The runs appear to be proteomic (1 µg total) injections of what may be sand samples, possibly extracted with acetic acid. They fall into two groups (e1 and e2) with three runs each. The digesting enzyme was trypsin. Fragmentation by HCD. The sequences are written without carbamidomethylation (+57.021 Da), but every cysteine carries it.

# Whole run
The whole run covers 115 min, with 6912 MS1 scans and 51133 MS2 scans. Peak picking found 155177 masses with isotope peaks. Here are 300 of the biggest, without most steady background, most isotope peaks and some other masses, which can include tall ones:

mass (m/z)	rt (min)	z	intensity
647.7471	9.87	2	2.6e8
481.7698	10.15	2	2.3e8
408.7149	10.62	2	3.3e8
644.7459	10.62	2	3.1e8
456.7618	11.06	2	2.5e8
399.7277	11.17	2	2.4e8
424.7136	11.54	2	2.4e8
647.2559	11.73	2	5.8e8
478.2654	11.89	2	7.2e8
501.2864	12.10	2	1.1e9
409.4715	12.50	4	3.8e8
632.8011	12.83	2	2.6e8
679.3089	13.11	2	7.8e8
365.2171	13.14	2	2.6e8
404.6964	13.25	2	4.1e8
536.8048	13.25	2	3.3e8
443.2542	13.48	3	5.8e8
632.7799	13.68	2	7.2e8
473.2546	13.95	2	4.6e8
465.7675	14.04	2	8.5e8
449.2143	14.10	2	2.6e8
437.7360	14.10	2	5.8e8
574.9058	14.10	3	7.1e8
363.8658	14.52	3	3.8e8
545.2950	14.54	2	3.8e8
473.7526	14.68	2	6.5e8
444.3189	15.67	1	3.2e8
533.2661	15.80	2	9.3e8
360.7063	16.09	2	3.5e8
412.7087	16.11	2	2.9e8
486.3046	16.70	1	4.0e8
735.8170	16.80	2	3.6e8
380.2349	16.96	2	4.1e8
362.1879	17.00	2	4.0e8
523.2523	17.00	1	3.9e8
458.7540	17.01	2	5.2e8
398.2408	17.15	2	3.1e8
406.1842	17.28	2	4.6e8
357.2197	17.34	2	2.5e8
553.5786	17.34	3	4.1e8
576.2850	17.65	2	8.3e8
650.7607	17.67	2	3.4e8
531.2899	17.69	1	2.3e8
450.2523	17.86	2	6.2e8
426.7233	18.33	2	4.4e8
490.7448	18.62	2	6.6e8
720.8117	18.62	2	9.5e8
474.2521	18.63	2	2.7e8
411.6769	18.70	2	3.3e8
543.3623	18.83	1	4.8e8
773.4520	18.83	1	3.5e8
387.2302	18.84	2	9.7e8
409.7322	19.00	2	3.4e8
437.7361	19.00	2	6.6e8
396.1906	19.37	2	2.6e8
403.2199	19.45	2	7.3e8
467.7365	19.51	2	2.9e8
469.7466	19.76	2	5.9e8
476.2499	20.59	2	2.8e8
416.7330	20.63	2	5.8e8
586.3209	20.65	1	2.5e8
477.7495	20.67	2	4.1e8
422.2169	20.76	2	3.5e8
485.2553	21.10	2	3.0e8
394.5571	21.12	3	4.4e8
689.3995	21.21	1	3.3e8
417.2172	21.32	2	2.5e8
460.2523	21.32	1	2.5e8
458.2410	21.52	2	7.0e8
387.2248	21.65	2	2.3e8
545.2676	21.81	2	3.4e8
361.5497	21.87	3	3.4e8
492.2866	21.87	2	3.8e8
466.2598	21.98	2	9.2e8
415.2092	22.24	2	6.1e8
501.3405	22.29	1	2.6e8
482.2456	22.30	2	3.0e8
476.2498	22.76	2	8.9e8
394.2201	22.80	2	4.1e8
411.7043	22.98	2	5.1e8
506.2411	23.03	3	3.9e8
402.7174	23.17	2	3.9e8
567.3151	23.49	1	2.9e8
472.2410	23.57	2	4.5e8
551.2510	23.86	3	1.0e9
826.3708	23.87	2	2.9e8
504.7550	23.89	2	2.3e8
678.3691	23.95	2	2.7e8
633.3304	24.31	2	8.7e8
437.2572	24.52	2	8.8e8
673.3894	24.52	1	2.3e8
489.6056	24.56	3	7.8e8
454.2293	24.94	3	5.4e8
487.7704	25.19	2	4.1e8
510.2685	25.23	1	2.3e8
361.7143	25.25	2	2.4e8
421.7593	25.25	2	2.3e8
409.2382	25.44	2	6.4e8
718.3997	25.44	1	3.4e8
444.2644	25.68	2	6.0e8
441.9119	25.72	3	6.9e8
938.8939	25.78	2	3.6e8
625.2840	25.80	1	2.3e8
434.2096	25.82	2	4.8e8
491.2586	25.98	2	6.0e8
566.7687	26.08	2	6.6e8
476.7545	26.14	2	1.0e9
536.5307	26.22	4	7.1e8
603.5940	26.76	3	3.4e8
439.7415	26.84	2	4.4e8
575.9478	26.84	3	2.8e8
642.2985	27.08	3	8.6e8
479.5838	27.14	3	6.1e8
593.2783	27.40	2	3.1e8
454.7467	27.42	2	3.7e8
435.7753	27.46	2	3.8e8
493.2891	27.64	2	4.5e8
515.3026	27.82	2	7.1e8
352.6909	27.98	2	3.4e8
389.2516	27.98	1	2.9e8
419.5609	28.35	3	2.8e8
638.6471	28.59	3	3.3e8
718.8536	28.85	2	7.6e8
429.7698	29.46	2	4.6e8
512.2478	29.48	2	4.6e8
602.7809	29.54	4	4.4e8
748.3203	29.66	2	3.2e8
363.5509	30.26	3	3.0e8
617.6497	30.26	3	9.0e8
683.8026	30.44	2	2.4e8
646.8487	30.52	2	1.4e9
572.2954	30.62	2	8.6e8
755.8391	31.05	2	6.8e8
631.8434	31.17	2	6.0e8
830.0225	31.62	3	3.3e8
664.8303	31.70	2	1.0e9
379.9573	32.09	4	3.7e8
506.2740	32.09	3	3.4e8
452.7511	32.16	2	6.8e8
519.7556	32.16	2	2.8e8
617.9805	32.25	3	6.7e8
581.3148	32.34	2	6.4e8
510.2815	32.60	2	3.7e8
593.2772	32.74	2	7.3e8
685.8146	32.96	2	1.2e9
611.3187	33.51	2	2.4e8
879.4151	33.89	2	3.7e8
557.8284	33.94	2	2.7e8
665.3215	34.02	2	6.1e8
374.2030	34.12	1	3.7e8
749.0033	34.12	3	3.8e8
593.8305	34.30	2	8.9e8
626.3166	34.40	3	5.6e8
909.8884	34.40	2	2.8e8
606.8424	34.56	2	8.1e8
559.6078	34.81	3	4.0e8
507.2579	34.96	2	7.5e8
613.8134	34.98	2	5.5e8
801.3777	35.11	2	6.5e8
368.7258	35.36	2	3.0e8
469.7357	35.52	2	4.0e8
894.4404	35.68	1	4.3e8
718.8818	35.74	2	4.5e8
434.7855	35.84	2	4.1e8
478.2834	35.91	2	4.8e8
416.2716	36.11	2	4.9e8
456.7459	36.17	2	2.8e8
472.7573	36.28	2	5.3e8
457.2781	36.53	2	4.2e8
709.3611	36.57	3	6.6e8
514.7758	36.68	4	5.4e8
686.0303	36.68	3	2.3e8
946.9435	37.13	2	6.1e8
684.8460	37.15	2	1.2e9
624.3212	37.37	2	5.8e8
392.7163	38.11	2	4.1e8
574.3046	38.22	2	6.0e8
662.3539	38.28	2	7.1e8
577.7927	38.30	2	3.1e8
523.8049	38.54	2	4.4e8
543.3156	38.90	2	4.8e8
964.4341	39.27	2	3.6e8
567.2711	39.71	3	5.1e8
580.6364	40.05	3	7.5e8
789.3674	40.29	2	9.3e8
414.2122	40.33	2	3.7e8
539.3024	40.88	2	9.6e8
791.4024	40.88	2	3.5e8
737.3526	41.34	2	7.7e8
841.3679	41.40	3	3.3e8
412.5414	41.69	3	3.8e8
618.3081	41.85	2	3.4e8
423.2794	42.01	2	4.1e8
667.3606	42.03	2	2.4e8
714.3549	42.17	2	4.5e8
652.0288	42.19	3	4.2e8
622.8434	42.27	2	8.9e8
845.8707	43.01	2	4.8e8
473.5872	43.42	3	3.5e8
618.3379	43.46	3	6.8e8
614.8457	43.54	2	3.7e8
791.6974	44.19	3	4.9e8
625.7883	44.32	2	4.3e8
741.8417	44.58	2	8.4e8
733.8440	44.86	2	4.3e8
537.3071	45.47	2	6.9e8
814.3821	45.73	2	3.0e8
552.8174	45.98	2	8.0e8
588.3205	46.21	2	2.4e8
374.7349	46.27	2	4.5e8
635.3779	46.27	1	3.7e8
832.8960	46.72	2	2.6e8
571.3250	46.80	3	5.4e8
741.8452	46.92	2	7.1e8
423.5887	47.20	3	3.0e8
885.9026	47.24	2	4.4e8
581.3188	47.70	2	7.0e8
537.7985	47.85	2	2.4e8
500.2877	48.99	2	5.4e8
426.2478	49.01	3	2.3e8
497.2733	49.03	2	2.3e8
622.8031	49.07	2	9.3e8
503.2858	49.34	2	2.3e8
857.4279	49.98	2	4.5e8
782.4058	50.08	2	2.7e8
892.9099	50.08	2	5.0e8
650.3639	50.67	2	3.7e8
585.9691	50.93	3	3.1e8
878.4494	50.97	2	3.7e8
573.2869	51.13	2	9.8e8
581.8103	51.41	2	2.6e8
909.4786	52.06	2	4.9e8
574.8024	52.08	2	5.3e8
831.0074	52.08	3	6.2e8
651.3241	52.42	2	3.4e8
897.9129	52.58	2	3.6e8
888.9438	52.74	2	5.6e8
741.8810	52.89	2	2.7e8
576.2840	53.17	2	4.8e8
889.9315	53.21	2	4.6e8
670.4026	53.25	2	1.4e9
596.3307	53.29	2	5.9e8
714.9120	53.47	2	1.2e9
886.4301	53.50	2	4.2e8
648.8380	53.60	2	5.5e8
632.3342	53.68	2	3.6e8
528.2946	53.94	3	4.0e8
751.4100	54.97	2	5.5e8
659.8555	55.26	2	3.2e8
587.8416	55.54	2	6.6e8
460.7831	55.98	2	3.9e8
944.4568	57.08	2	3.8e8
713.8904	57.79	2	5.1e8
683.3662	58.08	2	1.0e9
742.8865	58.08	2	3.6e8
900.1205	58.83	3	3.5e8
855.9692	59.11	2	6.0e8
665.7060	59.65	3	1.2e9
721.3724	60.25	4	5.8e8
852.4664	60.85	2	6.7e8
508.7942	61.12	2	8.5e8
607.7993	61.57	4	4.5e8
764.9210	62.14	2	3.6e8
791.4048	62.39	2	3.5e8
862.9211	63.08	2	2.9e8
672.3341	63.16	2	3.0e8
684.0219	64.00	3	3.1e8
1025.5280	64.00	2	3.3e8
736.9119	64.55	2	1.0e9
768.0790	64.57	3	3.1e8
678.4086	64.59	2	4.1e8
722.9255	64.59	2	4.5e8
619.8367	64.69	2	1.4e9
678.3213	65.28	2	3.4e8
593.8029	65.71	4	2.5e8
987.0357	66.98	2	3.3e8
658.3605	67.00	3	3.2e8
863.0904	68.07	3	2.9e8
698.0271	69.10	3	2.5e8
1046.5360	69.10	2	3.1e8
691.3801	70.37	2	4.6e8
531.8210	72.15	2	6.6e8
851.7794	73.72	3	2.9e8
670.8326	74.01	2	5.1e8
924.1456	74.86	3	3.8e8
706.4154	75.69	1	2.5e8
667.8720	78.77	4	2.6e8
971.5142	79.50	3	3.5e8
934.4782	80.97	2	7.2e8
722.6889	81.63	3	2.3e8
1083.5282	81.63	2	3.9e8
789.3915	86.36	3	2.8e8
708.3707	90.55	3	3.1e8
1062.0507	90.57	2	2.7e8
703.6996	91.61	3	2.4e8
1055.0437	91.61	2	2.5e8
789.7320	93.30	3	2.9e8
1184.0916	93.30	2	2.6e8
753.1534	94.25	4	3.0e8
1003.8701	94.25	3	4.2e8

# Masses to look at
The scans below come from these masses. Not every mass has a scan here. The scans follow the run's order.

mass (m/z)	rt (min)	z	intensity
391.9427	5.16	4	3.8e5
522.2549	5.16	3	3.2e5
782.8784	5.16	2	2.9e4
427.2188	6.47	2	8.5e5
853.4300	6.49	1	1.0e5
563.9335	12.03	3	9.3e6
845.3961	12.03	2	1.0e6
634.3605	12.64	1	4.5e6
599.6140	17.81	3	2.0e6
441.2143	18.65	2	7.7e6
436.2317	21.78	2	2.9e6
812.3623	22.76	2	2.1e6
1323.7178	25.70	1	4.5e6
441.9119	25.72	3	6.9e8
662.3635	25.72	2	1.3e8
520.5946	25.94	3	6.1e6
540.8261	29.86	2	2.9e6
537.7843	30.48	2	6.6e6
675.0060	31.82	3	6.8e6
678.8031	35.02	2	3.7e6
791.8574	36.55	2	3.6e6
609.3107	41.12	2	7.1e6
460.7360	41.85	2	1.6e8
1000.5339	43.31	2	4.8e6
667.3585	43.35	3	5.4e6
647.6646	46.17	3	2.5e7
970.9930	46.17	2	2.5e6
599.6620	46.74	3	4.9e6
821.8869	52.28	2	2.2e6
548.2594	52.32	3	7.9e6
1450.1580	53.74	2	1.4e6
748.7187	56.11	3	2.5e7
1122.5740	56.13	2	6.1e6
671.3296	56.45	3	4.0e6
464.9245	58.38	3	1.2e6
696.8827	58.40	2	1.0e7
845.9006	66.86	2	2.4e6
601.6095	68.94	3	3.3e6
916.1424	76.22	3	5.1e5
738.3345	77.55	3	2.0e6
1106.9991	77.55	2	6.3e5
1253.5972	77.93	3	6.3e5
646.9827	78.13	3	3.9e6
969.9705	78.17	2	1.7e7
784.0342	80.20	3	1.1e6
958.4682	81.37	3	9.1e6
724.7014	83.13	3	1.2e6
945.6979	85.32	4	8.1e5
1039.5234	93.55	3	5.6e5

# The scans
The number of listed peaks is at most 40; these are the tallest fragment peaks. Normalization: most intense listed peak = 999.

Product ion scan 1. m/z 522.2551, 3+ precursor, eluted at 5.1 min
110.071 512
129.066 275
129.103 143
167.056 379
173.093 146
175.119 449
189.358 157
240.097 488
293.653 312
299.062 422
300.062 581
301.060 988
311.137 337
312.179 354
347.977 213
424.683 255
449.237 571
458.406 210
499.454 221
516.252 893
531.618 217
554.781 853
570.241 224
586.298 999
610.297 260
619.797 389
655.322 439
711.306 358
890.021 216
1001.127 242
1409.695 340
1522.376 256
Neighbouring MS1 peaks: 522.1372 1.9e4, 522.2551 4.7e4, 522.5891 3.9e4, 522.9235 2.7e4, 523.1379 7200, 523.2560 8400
Candidate: QQAESGQHIHHHR
How sure: probable
Interpreted peaks: 110.07 [H immonium]; 175.12 [y1]; 240.10 [b2-NH3]; 293.65 [y4^2]; 311.14 [b3-NH3]; 312.18 [y2]; 424.68 [b8-H2O^2]; 449.24 [y3]; 516.25 [precursor-H2O^3]; 554.78 [y9^2]; 586.30 [y4]; 610.30 [y10-H2O^2]; 711.31 [b7-H2O]

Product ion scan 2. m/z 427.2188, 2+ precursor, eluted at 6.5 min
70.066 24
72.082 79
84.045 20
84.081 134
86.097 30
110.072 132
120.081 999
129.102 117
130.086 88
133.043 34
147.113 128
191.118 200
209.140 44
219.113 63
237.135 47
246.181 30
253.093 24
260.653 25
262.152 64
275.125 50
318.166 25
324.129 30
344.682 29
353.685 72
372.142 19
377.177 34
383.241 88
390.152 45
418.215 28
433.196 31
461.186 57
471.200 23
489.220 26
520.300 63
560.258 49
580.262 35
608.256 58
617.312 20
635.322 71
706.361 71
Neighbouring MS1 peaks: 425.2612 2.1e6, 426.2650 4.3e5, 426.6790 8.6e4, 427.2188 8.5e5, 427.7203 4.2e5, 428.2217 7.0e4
Candidate: FADHHVK
How sure: secure
Interpreted peaks: 72.08 [V immonium]; 84.08 [K-NH3 immonium]; 110.07 [H immonium]; 120.08 [F immonium]; 129.10 [y1-H2O]; 130.09 [y1-NH3]; 147.11 [y1]; 191.12 [a2]; 209.14 [int(HV-CO)]; 219.11 [b2]; 237.14 [int(HV)]; 246.18 [y2]; 253.09 [int(DH)]; 260.65 [y4^2]; 275.13 [int(HH)]; 318.17 [y5^2]; 324.13 [int(ADH)]; 344.68 [y6-H2O^2]; 353.69 [y6^2]; 383.24 [y3]; 390.15 [int(DHH)]; 418.22 [precursor-H2O^2]; 461.19 [int(ADHH)]; 471.20 [b4]; 489.22 [int(DHHV)]; 520.30 [y4]; 580.26 [a5]; 608.26 [b5]; 617.31 [y5-H2O]; 635.32 [y5]; 706.36 [y6]

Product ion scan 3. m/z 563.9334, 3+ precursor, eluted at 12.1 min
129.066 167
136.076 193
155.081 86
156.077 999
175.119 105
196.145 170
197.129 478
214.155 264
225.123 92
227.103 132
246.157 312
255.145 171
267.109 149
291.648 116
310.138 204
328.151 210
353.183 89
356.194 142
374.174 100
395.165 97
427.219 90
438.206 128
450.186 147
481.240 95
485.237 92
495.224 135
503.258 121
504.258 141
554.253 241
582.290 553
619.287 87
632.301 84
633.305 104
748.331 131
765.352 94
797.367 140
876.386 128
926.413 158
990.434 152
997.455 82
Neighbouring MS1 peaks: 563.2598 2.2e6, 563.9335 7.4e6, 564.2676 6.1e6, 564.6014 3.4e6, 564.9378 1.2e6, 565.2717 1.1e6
Candidate: QIQEHEQNTPETVH
How sure: secure
Interpreted peaks: 156.08 [y1]; 214.16 [a2]; 225.12 [b2-NH3]; 227.10 [int(PE)]; 255.15 [y2]; 267.11 [int(EH)]; 291.65 [y5^2]; 310.14 [int(TPE-H2O)]; 328.15 [int(TPE)]; 353.18 [b3-NH3]; 356.19 [y3]; 374.17 [b6-H2O^2]; 395.17 [int(QEH)]; 427.22 [int(PETV)]; 438.21 [b7-H2O^2]; 481.24 [b4-H2O]; 485.24 [y4]; 495.22 [b8-H2O^2]; 582.29 [y5]; 619.29 [b5-NH3]; 748.33 [b6-NH3]; 765.35 [b6]; 876.39 [b7-NH3]; 990.43 [b8-NH3]

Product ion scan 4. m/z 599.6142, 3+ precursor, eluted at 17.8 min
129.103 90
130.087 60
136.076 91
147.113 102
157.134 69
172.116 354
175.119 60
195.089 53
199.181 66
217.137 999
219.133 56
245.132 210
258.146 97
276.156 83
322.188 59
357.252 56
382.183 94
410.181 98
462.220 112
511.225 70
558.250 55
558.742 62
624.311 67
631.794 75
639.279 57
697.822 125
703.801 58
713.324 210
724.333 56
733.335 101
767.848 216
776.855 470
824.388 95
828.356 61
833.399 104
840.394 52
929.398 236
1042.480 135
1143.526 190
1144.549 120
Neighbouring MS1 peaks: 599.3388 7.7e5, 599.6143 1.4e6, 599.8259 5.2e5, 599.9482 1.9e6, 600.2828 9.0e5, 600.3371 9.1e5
Candidate: MLSAGGHTLTDGGHGEEK
How sure: secure
Interpreted peaks: 129.10 [y1-H2O]; 130.09 [y1-NH3]; 147.11 [y1]; 195.09 [int(GH)]; 217.14 [a2]; 245.13 [b2]; 258.15 [y2-H2O]; 276.16 [y2]; 462.22 [y4]; 631.79 [y12-H2O^2]; 639.28 [y6-NH3]; 697.82 [y14^2]; 713.32 [y7]; 724.33 [y15-H2O^2]; 733.34 [y15^2]; 767.85 [y16-H2O^2]; 776.86 [y16^2]; 824.39 [y17-H2O^2]; 828.36 [y8]; 833.40 [y17^2]; 929.40 [y9]; 1042.48 [y10]; 1143.53 [y11]

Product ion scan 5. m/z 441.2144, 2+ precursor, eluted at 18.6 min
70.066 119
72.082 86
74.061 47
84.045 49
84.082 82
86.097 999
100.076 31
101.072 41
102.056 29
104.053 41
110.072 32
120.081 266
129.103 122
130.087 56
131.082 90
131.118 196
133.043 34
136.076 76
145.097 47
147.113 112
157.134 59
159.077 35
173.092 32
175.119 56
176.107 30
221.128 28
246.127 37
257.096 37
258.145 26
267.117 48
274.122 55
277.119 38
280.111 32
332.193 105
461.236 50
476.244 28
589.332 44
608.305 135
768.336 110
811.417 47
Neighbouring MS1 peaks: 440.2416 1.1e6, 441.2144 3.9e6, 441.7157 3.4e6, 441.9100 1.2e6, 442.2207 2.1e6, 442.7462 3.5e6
Candidate: LCFEGQK
How sure: secure
Interpreted peaks: 84.05 [E-H2O immonium]; 84.08 [K-NH3 immonium]; 86.10 [L/I immonium]; 101.07 [Q immonium]; 102.06 [E immonium]; 120.08 [F immonium]; 129.10 [y1-H2O]; 130.09 [y1-NH3]; 133.04 [C(cam) immonium]; 147.11 [y1]; 246.13 [a2]; 258.15 [y2-NH3]; 274.12 [b2]; 277.12 [int(FE)]; 332.19 [y3]; 461.24 [y4]; 608.31 [y5]; 768.34 [y6]

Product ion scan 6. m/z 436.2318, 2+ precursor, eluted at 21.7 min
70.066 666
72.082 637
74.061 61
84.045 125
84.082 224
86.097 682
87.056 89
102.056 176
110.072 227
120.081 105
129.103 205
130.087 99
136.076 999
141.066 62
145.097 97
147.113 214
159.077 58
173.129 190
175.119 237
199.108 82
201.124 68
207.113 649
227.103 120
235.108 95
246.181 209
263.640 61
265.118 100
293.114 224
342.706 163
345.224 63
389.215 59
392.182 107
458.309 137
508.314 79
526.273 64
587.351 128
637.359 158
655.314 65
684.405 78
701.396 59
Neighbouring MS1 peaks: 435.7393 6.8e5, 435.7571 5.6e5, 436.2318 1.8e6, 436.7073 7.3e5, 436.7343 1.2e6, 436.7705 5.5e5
Candidate: AYEYVVK
How sure: secure
Interpreted peaks: 72.08 [V immonium]; 84.05 [E-H2O immonium]; 84.08 [K-NH3 immonium]; 102.06 [E immonium]; 129.10 [y1-H2O]; 130.09 [y1-NH3]; 136.08 [Y immonium]; 147.11 [y1]; 207.11 [a2]; 235.11 [b2]; 246.18 [y2]; 392.18 [int(EYV)]; 508.31 [y4]; 637.36 [y5]

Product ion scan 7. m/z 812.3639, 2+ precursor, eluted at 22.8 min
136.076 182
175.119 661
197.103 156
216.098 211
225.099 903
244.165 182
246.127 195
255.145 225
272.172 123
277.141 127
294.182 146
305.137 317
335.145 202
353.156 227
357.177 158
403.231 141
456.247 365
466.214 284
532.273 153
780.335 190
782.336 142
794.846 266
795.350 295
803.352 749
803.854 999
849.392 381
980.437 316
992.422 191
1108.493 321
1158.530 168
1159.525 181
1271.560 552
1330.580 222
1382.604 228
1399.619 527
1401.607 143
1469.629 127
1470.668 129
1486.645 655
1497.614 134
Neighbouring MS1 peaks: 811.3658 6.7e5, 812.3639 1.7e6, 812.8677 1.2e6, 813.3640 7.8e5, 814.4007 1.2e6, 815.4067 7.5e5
Candidate: HSQYQMSTEEIDR
How sure: probable
Interpreted peaks: 136.08 [Y immonium]; 175.12 [y1]; 197.10 [a2]; 216.10 [int(SQ)]; 225.10 [b2]; 335.15 [b3-H2O]; 353.16 [b3]; 403.23 [y3]; 532.27 [y4]; 803.35 [precursor-H2O^2]; 803.85 [precursor-H2O^2 13C]; 849.39 [y7]; 980.44 [y8]; 1108.49 [y9]; 1271.56 [y10]; 1399.62 [y11]; 1469.63 [y12-NH3]; 1486.65 [y12]

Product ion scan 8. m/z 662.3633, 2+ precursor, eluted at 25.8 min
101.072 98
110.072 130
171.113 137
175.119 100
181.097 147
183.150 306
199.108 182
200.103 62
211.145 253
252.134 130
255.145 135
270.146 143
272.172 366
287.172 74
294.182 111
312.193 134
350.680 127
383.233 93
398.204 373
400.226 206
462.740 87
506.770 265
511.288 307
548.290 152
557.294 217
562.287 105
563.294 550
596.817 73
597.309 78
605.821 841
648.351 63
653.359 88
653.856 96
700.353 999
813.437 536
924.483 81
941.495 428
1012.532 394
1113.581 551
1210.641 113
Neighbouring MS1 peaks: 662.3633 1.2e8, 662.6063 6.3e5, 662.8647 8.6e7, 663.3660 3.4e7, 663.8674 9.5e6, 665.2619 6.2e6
Candidate: LPTAQIHYQPR
How sure: secure
Interpreted peaks: 101.07 [Q immonium]; 110.07 [H immonium]; 171.11 [int(PT-CO)]; 175.12 [y1]; 181.10 [int(PT-H2O)]; 183.15 [a2]; 199.11 [int(PT)]; 200.10 [int(AQ)]; 211.15 [b2]; 252.13 [int(PTA-H2O)]; 255.15 [y2-NH3]; 270.15 [int(PTA)]; 272.17 [y2]; 294.18 [b3-H2O]; 312.19 [b3]; 350.68 [y5^2]; 383.23 [b4]; 398.20 [int(PTAQ)]; 400.23 [y3]; 462.74 [y7-NH3^2]; 506.77 [y8^2]; 511.29 [b5]; 548.29 [y9-H2O^2]; 557.29 [y9^2]; 563.29 [y4]; 596.82 [y10-H2O^2]; 597.31 [y10-NH3^2]; 605.82 [y10^2]; 648.35 [int(PTAQIH)]; 653.36 [precursor-H2O^2]; 653.86 [precursor-NH3^2]; 700.35 [y5]; 813.44 [y6]; 941.50 [y7]; 1012.53 [y8]; 1113.58 [y9]; 1210.64 [y10]

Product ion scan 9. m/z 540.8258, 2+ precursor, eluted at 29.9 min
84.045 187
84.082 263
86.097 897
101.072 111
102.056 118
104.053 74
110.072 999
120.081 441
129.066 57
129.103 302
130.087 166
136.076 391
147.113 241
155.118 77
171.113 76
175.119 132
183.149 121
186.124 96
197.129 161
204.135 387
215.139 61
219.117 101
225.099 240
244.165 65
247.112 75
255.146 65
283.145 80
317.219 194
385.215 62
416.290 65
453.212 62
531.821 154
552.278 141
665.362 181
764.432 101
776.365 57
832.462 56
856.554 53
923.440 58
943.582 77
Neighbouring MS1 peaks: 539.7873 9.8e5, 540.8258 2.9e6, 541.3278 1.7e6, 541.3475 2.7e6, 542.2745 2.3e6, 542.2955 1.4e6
Candidate: HSVEVIVLGK
How sure: secure
Interpreted peaks: 84.05 [E-H2O immonium]; 84.08 [K-NH3 immonium]; 86.10 [L/I immonium]; 102.06 [E immonium]; 110.07 [H immonium]; 129.10 [y1-H2O]; 130.09 [y1-NH3]; 147.11 [y1]; 171.11 [int(LG)]; 186.12 [y2-H2O]; 204.14 [y2]; 225.10 [b2]; 317.22 [y3]; 416.29 [y4]; 453.21 [b4]; 531.82 [precursor-H2O^2]; 552.28 [b5]; 665.36 [b6]; 764.43 [b7]; 856.55 [y8]; 943.58 [y9]

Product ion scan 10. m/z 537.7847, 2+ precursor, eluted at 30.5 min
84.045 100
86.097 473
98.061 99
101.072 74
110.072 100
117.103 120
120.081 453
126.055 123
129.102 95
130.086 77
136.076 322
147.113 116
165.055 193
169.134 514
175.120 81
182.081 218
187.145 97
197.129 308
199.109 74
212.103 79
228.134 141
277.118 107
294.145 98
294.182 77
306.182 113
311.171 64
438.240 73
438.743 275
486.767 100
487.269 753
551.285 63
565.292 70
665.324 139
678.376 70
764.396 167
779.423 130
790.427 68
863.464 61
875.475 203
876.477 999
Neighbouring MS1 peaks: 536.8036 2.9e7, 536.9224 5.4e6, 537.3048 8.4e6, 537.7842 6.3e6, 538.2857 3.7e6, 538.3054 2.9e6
Candidate: NPVVNADAFK
How sure: secure
Interpreted peaks: 120.08 [F immonium]; 129.10 [y1-H2O]; 130.09 [y1-NH3]; 147.11 [y1]; 212.10 [b2]; 294.15 [b3-NH3]; 294.18 [y2]; 311.17 [b3]; 551.29 [y5]; 665.32 [y6]; 764.40 [y7]; 863.46 [y8]

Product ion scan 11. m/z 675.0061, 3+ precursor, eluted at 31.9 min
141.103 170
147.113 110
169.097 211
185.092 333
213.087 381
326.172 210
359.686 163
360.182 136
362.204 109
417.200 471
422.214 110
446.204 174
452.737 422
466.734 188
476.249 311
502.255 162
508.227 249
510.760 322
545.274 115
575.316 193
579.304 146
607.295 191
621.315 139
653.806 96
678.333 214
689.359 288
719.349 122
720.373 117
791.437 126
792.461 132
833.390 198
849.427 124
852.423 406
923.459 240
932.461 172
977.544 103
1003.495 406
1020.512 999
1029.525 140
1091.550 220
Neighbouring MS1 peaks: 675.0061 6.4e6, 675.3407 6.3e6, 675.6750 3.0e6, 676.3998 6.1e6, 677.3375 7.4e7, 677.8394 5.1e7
Candidate: DPLGQAHNVAPAYNVNSQK
How sure: secure
Interpreted peaks: 141.10 [int(AP-CO)]; 147.11 [y1]; 169.10 [int(AP)]; 185.09 [a2]; 213.09 [b2]; 326.17 [b3]; 362.20 [y3]; 417.20 [b8^2]; 422.21 [int(AHNV)]; 446.20 [int(PAYN)]; 466.73 [b9^2]; 476.25 [y4]; 502.26 [b10^2]; 510.76 [y9^2]; 545.27 [int(PAYNV)]; 575.32 [y5]; 689.36 [y6]; 719.35 [b7]; 833.39 [b8]; 849.43 [y16^2]; 852.42 [y7]; 923.46 [y8]; 932.46 [b9]; 1003.50 [b10]; 1020.51 [y9]; 1091.55 [y10]

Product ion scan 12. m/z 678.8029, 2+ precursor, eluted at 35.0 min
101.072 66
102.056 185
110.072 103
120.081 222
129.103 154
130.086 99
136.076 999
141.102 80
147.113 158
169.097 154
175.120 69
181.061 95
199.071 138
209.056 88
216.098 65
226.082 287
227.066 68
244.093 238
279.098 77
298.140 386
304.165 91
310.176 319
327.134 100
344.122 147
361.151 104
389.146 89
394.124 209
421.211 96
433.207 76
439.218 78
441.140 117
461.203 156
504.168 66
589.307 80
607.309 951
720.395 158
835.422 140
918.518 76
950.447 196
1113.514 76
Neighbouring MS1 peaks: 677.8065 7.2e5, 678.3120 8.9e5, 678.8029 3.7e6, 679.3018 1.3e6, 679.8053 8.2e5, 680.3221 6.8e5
Candidate: ENYDDIPAEYK
How sure: secure
Interpreted peaks: 102.06 [a1]; 129.10 [y1-H2O]; 130.09 [y1-NH3]; 136.08 [Y immonium]; 141.10 [int(PA-CO)]; 147.11 [y1]; 169.10 [int(PA)]; 216.10 [a2]; 226.08 [b2-H2O]; 227.07 [b2-NH3]; 244.09 [b2]; 279.10 [int(YD)]; 298.14 [int(PAE)]; 310.18 [y2]; 389.15 [b3-H2O]; 394.12 [int(YDD)]; 421.21 [y3-H2O]; 439.22 [y3]; 461.20 [int(PAEY)]; 504.17 [b4-H2O]; 607.31 [y5]; 720.40 [y6]; 835.42 [y7]; 950.45 [y8]; 1113.51 [y9]

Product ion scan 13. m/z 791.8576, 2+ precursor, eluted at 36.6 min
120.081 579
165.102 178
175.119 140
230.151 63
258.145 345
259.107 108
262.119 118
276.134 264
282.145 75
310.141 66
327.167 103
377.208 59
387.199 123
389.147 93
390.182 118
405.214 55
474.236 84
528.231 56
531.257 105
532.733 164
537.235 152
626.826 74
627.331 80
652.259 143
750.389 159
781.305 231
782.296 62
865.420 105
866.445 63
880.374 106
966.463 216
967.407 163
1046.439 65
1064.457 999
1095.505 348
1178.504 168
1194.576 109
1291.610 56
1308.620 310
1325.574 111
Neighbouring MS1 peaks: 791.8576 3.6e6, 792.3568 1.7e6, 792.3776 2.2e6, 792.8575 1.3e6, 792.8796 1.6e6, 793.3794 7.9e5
Candidate: SGIFNPSVEDCTEK
How sure: secure
Interpreted peaks: 120.08 [F immonium]; 230.15 [a3]; 258.15 [b3]; 262.12 [int(FN)]; 377.21 [y3]; 405.21 [b4]; 528.23 [int(PSVED)]; 532.73 [y9^2]; 537.24 [y4]; 652.26 [y5]; 781.31 [y6]; 880.37 [y7]; 967.41 [y8]; 1046.44 [y9-H2O]; 1064.46 [y9]; 1178.50 [y10]; 1325.57 [y11]

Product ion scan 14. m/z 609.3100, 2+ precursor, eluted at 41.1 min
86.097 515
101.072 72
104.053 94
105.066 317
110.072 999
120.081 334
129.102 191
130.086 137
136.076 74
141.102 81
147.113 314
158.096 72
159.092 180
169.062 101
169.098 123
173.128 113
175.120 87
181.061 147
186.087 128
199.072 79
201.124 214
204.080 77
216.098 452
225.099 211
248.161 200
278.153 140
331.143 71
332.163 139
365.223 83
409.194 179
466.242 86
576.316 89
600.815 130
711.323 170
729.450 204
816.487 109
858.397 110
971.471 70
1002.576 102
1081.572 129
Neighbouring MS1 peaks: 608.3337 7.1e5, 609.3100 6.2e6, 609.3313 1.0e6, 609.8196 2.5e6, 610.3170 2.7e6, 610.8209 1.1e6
Candidate: QACVHFNITK
How sure: outside chance
Interpreted peaks: 86.10 [L/I immonium]; 101.07 [a1]; 110.07 [H immonium]; 120.08 [F immonium]; 129.10 [y1-H2O]; 130.09 [y1-NH3]; 147.11 [y1]; 248.16 [y2]; 331.14 [int(ACV)]

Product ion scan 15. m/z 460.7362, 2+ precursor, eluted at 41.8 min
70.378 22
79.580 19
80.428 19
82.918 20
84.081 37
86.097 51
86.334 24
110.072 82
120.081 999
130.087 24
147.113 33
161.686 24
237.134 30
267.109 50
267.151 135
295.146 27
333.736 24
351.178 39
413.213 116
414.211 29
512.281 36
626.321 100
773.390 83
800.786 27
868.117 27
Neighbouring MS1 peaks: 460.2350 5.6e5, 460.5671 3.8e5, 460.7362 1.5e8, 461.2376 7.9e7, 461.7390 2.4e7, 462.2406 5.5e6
Candidate: unknown

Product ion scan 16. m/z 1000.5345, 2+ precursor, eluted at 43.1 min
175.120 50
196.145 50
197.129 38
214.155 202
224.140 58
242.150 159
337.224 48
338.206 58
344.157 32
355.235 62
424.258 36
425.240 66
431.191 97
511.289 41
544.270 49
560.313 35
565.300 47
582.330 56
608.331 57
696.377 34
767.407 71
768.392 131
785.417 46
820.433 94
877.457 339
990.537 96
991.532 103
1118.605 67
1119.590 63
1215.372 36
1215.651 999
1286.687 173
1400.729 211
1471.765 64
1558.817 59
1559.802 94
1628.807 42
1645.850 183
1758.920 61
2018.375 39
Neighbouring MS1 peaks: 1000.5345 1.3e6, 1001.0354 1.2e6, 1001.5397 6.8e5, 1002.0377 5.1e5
Candidate: QIISSANAPGAIGPYSQAVR
How sure: secure
Interpreted peaks: 175.12 [y1]; 214.16 [a2]; 224.14 [b2-H2O]; 242.15 [b2]; 337.22 [b3-H2O]; 338.21 [b3-NH3]; 344.16 [int(SANA)]; 355.24 [b3]; 424.26 [b4-H2O]; 425.24 [b4-NH3]; 511.29 [b5-H2O]; 560.31 [y5]; 582.33 [b6-H2O]; 608.33 [y12^2]; 696.38 [b7-H2O]; 767.41 [b8-H2O]; 768.39 [b8-NH3]; 785.42 [b8]; 820.43 [y7]; 877.46 [y8]; 990.54 [y9]; 991.53 [precursor-H2O^2]; 1118.61 [y11]; 1215.65 [y12]; 1286.69 [y13]; 1400.73 [y14]; 1471.77 [y15]; 1558.82 [y16]; 1628.81 [y17-NH3]; 1645.85 [y17]; 1758.92 [y18]

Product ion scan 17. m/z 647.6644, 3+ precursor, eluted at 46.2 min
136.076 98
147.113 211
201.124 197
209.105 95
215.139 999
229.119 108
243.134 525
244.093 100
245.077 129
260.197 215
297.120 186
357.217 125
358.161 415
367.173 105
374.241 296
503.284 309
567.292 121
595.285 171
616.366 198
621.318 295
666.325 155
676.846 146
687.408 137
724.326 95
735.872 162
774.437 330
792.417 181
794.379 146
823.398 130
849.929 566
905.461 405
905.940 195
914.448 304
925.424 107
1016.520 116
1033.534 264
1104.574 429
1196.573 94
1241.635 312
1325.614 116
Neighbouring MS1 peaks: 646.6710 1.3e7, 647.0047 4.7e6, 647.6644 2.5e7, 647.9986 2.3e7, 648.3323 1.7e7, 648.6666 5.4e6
Candidate: IEDLTQHAQMSAIENLK
How sure: secure
Interpreted peaks: 147.11 [y1]; 201.12 [int(DL-CO)]; 209.11 [int(HA)]; 215.14 [a2]; 229.12 [int(DL)]; 243.13 [b2]; 244.09 [int(EN)]; 245.08 [int(ED)]; 260.20 [y2]; 357.22 [y3-NH3]; 358.16 [b3]; 367.17 [int(TQH)]; 374.24 [y3]; 503.28 [y4]; 616.37 [y5]; 621.32 [y11^2]; 687.41 [y6]; 735.87 [y13^2]; 774.44 [y7]; 792.42 [y14^2]; 849.93 [y15^2]; 905.94 [y16-NH3^2]; 914.45 [y16^2]; 1033.53 [y9]; 1104.57 [y10]; 1241.64 [y11]; 1325.61 [b12]

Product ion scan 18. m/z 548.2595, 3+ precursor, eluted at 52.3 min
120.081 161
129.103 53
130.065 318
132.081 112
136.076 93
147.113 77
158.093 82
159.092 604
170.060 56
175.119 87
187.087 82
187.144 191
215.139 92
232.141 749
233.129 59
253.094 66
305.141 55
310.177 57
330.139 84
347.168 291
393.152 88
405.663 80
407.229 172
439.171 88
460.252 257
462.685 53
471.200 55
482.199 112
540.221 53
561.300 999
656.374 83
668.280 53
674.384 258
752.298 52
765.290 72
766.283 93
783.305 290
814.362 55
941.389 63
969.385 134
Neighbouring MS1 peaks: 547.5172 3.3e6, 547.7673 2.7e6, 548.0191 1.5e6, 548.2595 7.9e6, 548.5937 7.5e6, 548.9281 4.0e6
Candidate: WDHTQDWLTIDGR
How sure: secure
Interpreted peaks: 158.09 [y1-NH3]; 159.09 [W immonium]; 175.12 [y1]; 187.14 [int(LT-CO)]; 215.14 [int(LT)]; 232.14 [y2]; 253.09 [int(DH)]; 330.14 [y3-NH3]; 347.17 [y3]; 439.17 [b3]; 460.25 [y4]; 482.20 [int(DHTQ)]; 540.22 [b4]; 561.30 [y5]; 656.37 [y6-H2O]; 668.28 [b5]; 674.38 [y6]; 765.29 [b6-H2O]; 766.28 [b6-NH3]; 783.31 [b6]; 941.39 [a7]; 969.39 [b7]

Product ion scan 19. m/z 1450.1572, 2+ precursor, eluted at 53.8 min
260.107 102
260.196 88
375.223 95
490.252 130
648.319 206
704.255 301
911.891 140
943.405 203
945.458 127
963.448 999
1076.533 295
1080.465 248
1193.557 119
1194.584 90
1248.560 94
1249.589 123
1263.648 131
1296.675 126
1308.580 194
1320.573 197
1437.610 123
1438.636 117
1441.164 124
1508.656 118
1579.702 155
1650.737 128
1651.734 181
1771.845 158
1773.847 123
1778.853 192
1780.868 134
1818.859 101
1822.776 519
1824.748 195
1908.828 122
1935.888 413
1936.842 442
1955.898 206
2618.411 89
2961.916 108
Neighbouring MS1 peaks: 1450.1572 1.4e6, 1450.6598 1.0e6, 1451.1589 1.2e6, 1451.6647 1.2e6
Candidate: no reliable match

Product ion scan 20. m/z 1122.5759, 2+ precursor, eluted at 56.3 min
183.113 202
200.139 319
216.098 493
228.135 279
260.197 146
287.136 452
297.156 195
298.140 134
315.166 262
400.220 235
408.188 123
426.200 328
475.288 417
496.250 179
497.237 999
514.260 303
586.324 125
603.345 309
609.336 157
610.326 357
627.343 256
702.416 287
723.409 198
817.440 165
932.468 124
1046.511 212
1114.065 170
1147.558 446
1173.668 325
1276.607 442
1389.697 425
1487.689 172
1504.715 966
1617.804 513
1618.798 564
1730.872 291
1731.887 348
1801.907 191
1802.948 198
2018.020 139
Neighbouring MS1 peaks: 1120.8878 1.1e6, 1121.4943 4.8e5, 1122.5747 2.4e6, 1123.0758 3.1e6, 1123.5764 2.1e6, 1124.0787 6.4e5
Candidate: QVSQALIDLETNDDVQSQLK
How sure: secure
Interpreted peaks: 200.14 [a2]; 216.10 [int(SQ)]; 228.14 [b2]; 260.20 [y2]; 287.14 [int(SQA)]; 297.16 [b3-H2O]; 298.14 [b3-NH3]; 315.17 [b3]; 400.22 [int(SQAL)]; 426.20 [b4-NH3]; 475.29 [y4]; 496.25 [b5-H2O]; 497.24 [b5-NH3]; 514.26 [b5]; 586.32 [y5-NH3]; 603.35 [y5]; 609.34 [b6-H2O]; 610.33 [b6-NH3]; 627.34 [b6]; 702.42 [y6]; 723.41 [b7-NH3]; 817.44 [y7]; 932.47 [y8]; 1046.51 [y9]; 1114.07 [precursor-NH3^2]; 1147.56 [y10]; 1276.61 [y11]; 1389.70 [y12]; 1487.69 [y13-NH3]; 1504.72 [y13]; 1617.80 [y14]; 1618.80 [y14 13C]; 1730.87 [y15]; 1731.89 [y15 13C]; 1801.91 [y16]

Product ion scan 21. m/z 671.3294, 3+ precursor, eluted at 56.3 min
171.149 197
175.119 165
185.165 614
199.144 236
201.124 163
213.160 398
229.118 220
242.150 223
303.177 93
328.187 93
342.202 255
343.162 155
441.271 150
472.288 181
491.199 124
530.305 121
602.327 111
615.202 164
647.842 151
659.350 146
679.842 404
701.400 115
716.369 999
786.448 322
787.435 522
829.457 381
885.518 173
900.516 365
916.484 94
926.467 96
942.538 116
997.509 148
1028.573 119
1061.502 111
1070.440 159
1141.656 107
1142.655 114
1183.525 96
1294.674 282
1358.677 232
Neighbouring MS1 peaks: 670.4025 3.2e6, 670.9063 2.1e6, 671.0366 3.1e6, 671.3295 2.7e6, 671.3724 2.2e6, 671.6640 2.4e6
Candidate: MDHCAPSLSALIGEQVGAR
How sure: probable
Interpreted peaks: 175.12 [y1]; 303.18 [y3]; 491.20 [b9-H2O^2]; 530.31 [y5]; 615.20 [b5]; 659.35 [y6]; 716.37 [y7]; 829.46 [y8]; 942.54 [y9]; 1070.44 [b10]; 1183.53 [b11]

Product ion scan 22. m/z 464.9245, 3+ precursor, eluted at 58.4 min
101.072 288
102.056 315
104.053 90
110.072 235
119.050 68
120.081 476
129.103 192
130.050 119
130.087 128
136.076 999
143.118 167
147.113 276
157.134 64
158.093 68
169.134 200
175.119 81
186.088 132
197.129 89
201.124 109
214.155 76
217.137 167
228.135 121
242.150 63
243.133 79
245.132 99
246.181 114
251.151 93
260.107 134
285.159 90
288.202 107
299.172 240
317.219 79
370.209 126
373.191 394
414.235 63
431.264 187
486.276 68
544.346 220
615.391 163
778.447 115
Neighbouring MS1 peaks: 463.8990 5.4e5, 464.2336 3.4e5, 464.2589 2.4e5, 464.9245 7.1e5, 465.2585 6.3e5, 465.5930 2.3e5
Candidate: LMQIEYALNAVK
How sure: secure
Interpreted peaks: 101.07 [Q immonium]; 102.06 [E immonium]; 104.05 [M immonium]; 129.10 [y1-H2O]; 130.09 [y1-NH3]; 136.08 [Y immonium]; 147.11 [y1]; 158.09 [int(NA-CO)]; 186.09 [int(NA)]; 214.16 [int(QI-CO)]; 217.14 [a2]; 228.14 [int(LN)]; 242.15 [int(QI)]; 243.13 [int(IE)]; 245.13 [b2]; 246.18 [y2]; 260.11 [int(MQ)]; 285.16 [int(NAV)]; 299.17 [int(ALN)]; 317.22 [y3]; 370.21 [int(ALNA)]; 373.19 [b3]; 414.24 [y4-NH3]; 431.26 [y4]; 486.28 [b4]; 544.35 [y5]; 778.45 [y7]

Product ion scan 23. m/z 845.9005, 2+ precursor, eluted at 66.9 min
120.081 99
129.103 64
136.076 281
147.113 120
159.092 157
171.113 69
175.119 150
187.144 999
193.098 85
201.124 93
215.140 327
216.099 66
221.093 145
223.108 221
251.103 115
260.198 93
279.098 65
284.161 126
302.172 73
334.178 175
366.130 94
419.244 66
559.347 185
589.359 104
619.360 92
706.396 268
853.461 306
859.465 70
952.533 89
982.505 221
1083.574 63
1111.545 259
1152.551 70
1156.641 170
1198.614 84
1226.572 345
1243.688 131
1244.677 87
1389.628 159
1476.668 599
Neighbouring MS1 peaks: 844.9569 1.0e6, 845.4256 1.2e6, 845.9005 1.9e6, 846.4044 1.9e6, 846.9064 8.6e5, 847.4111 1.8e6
Candidate: TISYDEEFSSLMLR
How sure: probable
Interpreted peaks: 120.08 [F immonium]; 136.08 [Y immonium]; 175.12 [y1]; 187.14 [a2]; 201.12 [int(IS)]; 215.14 [b2]; 223.11 [int(SY-CO)]; 251.10 [int(SY)]; 279.10 [int(YD)]; 284.16 [b3-H2O]; 302.17 [b3]; 366.13 [int(SYD)]; 419.24 [y3]; 619.36 [y5]; 706.40 [y6]; 853.46 [y7]; 982.51 [y8]; 1111.55 [y9]; 1226.57 [y10]; 1389.63 [y11]; 1476.67 [y12]

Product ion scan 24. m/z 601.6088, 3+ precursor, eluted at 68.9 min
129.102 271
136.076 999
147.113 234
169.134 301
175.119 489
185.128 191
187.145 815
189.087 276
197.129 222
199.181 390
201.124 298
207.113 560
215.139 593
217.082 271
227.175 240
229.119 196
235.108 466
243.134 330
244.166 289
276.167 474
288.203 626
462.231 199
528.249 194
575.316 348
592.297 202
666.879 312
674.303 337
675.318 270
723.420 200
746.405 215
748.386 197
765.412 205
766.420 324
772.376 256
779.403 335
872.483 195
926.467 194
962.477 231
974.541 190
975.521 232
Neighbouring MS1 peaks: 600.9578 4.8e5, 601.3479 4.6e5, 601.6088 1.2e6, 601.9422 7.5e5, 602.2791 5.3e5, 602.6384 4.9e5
Candidate: SAFMHWAAEPFHDTR
How sure: favoured
Interpreted peaks: 175.12 [y1]; 276.17 [y2]; 528.25 [y4]; 675.32 [y5]; 772.38 [y6]

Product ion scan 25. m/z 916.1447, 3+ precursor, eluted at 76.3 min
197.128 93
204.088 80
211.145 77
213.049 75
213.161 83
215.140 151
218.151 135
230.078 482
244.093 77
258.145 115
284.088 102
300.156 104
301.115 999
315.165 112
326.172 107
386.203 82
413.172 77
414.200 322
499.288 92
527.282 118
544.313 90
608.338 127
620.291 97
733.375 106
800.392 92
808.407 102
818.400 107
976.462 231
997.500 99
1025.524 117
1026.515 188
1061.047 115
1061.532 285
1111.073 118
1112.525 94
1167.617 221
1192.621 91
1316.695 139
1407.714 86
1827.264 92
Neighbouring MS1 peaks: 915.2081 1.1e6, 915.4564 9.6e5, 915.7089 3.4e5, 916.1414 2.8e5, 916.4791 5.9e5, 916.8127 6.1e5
Candidate: NDAILVAGSFNSQLHETDLLNYLAK
How sure: probable
Interpreted peaks: 213.05 [b2-NH3]; 213.16 [int(LV)]; 218.15 [y2]; 230.08 [b2]; 284.09 [b3-NH3]; 300.16 [int(DAI)]; 301.12 [b3]; 315.17 [int(VAGS)]; 386.20 [a4]; 414.20 [b4]; 499.29 [a5]; 527.28 [b5]; 608.34 [y5]; 1025.52 [y18^2]; 1061.05 [y19^2]; 1061.53 [b20-NH3^2]; 1316.70 [y11]

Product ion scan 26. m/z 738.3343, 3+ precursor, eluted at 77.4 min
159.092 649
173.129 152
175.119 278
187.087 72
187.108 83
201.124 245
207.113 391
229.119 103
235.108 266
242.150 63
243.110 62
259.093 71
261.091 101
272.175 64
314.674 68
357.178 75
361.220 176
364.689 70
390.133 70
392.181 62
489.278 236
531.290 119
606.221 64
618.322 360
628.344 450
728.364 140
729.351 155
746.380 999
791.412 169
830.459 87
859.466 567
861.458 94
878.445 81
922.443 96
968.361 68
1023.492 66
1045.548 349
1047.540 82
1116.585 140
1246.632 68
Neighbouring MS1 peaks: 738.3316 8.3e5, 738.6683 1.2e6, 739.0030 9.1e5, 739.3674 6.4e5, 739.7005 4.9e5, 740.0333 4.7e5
Candidate: SFMEEASDAEAWIQEQSVR
How sure: secure
Interpreted peaks: 159.09 [W immonium]; 175.12 [y1]; 187.11 [int(SV)]; 207.11 [a2]; 235.11 [b2]; 242.15 [int(IQ)]; 259.09 [int(EE)]; 261.09 [int(ME)]; 361.22 [y3]; 364.69 [y6-H2O^2]; 390.13 [int(MEE)]; 489.28 [y4]; 606.22 [b5-H2O]; 618.32 [y5]; 728.36 [y6-H2O]; 729.35 [y6-NH3]; 746.38 [y6]; 859.47 [y7]; 968.36 [b9]; 1045.55 [y8]; 1116.59 [y9]
Probable second peptide in the scan: DLYANTVLSGGTTMYPGIADR/3 at m/z 739.03, with 229.12 [b2]; 392.18 [b3]; 531.29 [y5]; 628.34 [y6]; 791.41 [y7]; 922.44 [y8]; 1023.49 [y9]

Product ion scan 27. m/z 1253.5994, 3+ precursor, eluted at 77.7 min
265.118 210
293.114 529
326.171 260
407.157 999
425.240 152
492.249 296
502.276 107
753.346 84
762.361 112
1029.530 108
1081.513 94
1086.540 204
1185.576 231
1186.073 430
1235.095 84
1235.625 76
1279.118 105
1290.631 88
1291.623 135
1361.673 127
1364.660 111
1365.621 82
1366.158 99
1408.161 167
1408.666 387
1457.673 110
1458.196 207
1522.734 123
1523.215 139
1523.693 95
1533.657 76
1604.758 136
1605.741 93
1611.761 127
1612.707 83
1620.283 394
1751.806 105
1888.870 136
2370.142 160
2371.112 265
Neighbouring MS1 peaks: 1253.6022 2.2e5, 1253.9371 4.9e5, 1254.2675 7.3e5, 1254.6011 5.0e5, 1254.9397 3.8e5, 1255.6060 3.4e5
Candidate: YENIPVEVSGDSVPAAIEHFNEAGFGPAVMENVNR
How sure: probable
Interpreted peaks: 265.12 [a2]; 293.11 [b2]; 326.17 [int(PVE)]; 407.16 [b3]; 425.24 [int(PVEV)]; 502.28 [y4]; 762.36 [y6]; 1029.53 [y9]; 1086.54 [y10]; 1185.58 [y22^2]; 1186.07 [y22^2 13C]; 1235.10 [b23^2]; 1290.63 [y12]; 1361.67 [y13]; 1364.66 [y26^2]; 1365.62 [b26^2]; 1408.16 [y27^2]; 1408.67 [y27^2 13C]; 1604.76 [y15]; 1611.76 [b16-NH3]; 1620.28 [y31^2]; 1751.81 [y16]; 1888.87 [y17]; 2370.14 [y22]

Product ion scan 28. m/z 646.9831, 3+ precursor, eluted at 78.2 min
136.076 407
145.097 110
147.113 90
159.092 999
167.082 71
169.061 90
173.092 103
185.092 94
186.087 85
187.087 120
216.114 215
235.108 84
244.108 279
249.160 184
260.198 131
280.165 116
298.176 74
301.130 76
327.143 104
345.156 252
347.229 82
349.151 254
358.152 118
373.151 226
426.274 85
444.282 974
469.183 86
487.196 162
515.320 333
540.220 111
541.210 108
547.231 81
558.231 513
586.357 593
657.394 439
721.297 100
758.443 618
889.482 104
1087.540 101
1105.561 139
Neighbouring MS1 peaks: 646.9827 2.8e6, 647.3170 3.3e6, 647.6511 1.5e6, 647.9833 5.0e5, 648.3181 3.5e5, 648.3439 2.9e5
Candidate: [Acetyl]-SGWNAYIDTMTAAAPSIK
How sure: secure
Interpreted peaks: 136.08 [Y immonium]; 145.10 [int(TA-CO)]; 147.11 [y1]; 159.09 [W immonium]; 167.08 [int(PS-H2O)]; 169.06 [b2-H2O]; 173.09 [int(TA)]; 185.09 [int(PS)]; 186.09 [int(NA)]; 216.11 [int(GW-CO)]; 235.11 [int(AY)]; 244.11 [int(GW)]; 249.16 [y5-H2O^2]; 260.20 [y2]; 280.17 [int(PSI-H2O)]; 298.18 [int(PSI)]; 301.13 [int(WN)]; 345.16 [a3]; 347.23 [y3]; 349.15 [int(NAY)]; 358.15 [int(GWN)]; 373.15 [b3]; 426.27 [y4-H2O]; 444.28 [y4]; 469.18 [b4-H2O]; 487.20 [b4]; 515.32 [y5]; 540.22 [b5-H2O]; 541.21 [b5-NH3]; 558.23 [b5]; 586.36 [y6]; 657.39 [y7]; 721.30 [b6]; 758.44 [y8]; 889.48 [y9]; 1087.54 [y11-H2O]; 1105.56 [y11]

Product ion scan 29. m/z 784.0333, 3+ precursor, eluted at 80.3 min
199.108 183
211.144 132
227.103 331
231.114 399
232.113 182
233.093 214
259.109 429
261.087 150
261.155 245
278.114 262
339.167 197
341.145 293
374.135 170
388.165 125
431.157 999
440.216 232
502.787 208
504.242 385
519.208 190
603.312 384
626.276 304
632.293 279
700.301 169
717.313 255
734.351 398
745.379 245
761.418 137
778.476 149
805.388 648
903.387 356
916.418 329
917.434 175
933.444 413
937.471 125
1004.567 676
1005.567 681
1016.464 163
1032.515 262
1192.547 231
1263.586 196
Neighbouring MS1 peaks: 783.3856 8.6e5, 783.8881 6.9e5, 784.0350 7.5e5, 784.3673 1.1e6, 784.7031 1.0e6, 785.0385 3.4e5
Candidate: YNPENVADLAACVQAMVNENK
How sure: secure
Interpreted peaks: 199.11 [int(PE-CO)]; 227.10 [int(PE)]; 261.09 [b2-NH3]; 261.16 [y2]; 278.11 [b2]; 341.15 [int(NPE)]; 388.17 [int(CVQ)]; 440.22 [int(PENV)]; 504.24 [y4]; 603.31 [y5]; 626.28 [int(PENVAD)]; 632.29 [y11^2]; 700.30 [b6-NH3]; 717.31 [b6]; 734.35 [y6]; 805.39 [y7]; 903.39 [b8]; 916.42 [y8-NH3]; 933.44 [y8]; 1016.46 [b9]; 1032.52 [y9]; 1192.55 [y10]; 1263.59 [y11]

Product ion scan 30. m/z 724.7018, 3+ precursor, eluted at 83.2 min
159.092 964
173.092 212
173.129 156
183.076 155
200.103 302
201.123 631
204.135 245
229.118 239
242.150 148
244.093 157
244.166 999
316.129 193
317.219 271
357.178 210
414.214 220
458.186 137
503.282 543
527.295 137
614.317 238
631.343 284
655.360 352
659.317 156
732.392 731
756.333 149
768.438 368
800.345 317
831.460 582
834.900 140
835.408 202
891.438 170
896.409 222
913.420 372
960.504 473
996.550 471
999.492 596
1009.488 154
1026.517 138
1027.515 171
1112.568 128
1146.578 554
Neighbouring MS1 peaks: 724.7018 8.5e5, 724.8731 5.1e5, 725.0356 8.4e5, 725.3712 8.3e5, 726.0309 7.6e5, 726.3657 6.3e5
Candidate: AQEEVENILWEVTQGELGK
How sure: secure
Interpreted peaks: 159.09 [W immonium]; 173.13 [int(VT-CO)]; 183.08 [b2-NH3]; 200.10 [b2]; 201.12 [int(VT)]; 204.14 [y2]; 229.12 [int(EV)]; 244.09 [int(EN)]; 316.13 [int(WE)]; 317.22 [y3]; 357.18 [int(ENI)]; 458.19 [b4]; 503.28 [y5]; 614.32 [y6-NH3]; 631.34 [y6]; 732.39 [y7]; 800.35 [b7]; 831.46 [y8]; 896.41 [b8-NH3]; 913.42 [b8]; 960.50 [y9]; 1009.49 [b9-NH3]; 1026.52 [b9]; 1027.52 [b9 13C]; 1146.58 [y10]

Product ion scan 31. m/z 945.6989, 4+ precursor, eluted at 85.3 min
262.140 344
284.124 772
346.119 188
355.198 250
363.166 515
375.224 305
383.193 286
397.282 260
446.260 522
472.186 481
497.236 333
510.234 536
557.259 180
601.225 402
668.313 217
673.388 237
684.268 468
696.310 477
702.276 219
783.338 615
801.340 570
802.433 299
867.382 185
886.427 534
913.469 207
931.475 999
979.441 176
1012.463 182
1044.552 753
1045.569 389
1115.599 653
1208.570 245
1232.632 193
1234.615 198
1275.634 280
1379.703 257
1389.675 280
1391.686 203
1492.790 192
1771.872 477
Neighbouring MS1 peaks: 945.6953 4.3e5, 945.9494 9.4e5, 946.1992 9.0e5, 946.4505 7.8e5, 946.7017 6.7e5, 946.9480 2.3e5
Candidate: SFQFWSTQPVPQMDETVPADVNCAIEENIALDK
How sure: secure
Interpreted peaks: 262.14 [y2]; 284.12 [int(PAD)]; 346.12 [int(NCA)]; 363.17 [b3]; 375.22 [y3]; 383.19 [int(VPAD)]; 446.26 [y4]; 472.19 [int(PQMD)]; 497.24 [int(PADVN)]; 510.23 [b4]; 601.23 [int(PQMDE)]; 673.39 [y6]; 696.31 [b5]; 702.28 [int(PQMDET)]; 783.34 [b6]; 802.43 [y7]; 867.38 [b7-NH3]; 886.43 [y16^2]; 913.47 [y8-H2O]; 931.48 [y8]; 1012.46 [b8]; 1044.55 [y9]; 1115.60 [y10]; 1208.57 [b10]; 1275.63 [y11]; 1389.68 [y12]; 1771.87 [y16]

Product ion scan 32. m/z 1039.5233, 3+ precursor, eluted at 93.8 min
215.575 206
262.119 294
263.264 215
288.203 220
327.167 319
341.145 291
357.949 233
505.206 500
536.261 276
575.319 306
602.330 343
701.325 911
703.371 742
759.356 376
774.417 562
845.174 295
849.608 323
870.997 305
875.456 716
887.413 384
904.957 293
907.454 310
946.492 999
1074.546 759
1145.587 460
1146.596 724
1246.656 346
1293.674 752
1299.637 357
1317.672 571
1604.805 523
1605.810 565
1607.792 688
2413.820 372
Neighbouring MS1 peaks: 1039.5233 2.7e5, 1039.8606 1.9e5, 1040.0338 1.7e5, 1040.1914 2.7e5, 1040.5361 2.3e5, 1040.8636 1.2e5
Candidate: FNNEPVPGSPFLCQLVATAQATATGAGLER
How sure: probable
Interpreted peaks: 262.12 [b2]; 341.15 [int(NEP)]; 505.21 [b4]; 602.33 [y6]; 701.33 [b6]; 703.37 [y7]; 774.42 [y8]; 875.46 [y9]; 946.49 [y10]; 1074.55 [y11]; 1145.59 [y12]; 1246.66 [y13]; 1299.64 [b12]; 1317.67 [y14]

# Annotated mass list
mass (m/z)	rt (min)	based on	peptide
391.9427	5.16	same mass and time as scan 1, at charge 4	QQAESGQHIHHHR
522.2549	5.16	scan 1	QQAESGQHIHHHR
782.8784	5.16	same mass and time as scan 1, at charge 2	QQAESGQHIHHHR
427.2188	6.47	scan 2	FADHHVK
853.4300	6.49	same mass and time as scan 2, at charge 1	FADHHVK
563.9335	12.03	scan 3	QIQEHEQNTPETVH
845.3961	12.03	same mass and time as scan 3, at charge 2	QIQEHEQNTPETVH
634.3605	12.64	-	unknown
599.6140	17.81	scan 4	MLSAGGHTLTDGGHGEEK
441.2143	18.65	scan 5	LCFEGQK
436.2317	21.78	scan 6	AYEYVVK
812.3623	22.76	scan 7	HSQYQMSTEEIDR
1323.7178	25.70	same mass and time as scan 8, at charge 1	LPTAQIHYQPR
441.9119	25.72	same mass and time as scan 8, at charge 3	LPTAQIHYQPR
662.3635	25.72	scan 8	LPTAQIHYQPR
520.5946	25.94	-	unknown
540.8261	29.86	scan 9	HSVEVIVLGK
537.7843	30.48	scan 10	NPVVNADAFK
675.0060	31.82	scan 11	DPLGQAHNVAPAYNVNSQK
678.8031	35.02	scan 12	ENYDDIPAEYK
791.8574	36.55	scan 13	SGIFNPSVEDCTEK
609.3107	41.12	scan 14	QACVHFNITK (only a guess)
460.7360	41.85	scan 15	unknown
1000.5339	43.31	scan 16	QIISSANAPGAIGPYSQAVR
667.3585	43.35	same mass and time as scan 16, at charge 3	QIISSANAPGAIGPYSQAVR
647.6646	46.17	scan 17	IEDLTQHAQMSAIENLK
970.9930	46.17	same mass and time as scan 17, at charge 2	IEDLTQHAQMSAIENLK
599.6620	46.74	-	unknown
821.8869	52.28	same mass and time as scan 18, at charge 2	WDHTQDWLTIDGR
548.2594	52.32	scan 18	WDHTQDWLTIDGR
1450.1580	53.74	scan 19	unknown
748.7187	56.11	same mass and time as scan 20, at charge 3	QVSQALIDLETNDDVQSQLK
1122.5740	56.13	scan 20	QVSQALIDLETNDDVQSQLK
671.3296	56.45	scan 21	MDHCAPSLSALIGEQVGAR
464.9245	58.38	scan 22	LMQIEYALNAVK
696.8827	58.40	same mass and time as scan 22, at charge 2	LMQIEYALNAVK
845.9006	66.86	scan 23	TISYDEEFSSLMLR
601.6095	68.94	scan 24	SAFMHWAAEPFHDTR (uncertain)
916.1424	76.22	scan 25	NDAILVAGSFNSQLHETDLLNYLAK
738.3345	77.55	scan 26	SFMEEASDAEAWIQEQSVR
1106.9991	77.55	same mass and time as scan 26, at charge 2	SFMEEASDAEAWIQEQSVR
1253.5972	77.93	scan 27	YENIPVEVSGDSVPAAIEHFNEAGFGPAVMENVNR
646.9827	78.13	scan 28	[Acetyl]-SGWNAYIDTMTAAAPSIK
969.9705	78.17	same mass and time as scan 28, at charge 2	[Acetyl]-SGWNAYIDTMTAAAPSIK
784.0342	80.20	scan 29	YNPENVADLAACVQAMVNENK
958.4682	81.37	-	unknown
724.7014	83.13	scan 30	AQEEVENILWEVTQGELGK
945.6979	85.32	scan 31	SFQFWSTQPVPQMDETVPADVNCAIEENIALDK
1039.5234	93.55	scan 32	FNNEPVPGSPFLCQLVATAQATATGAGLER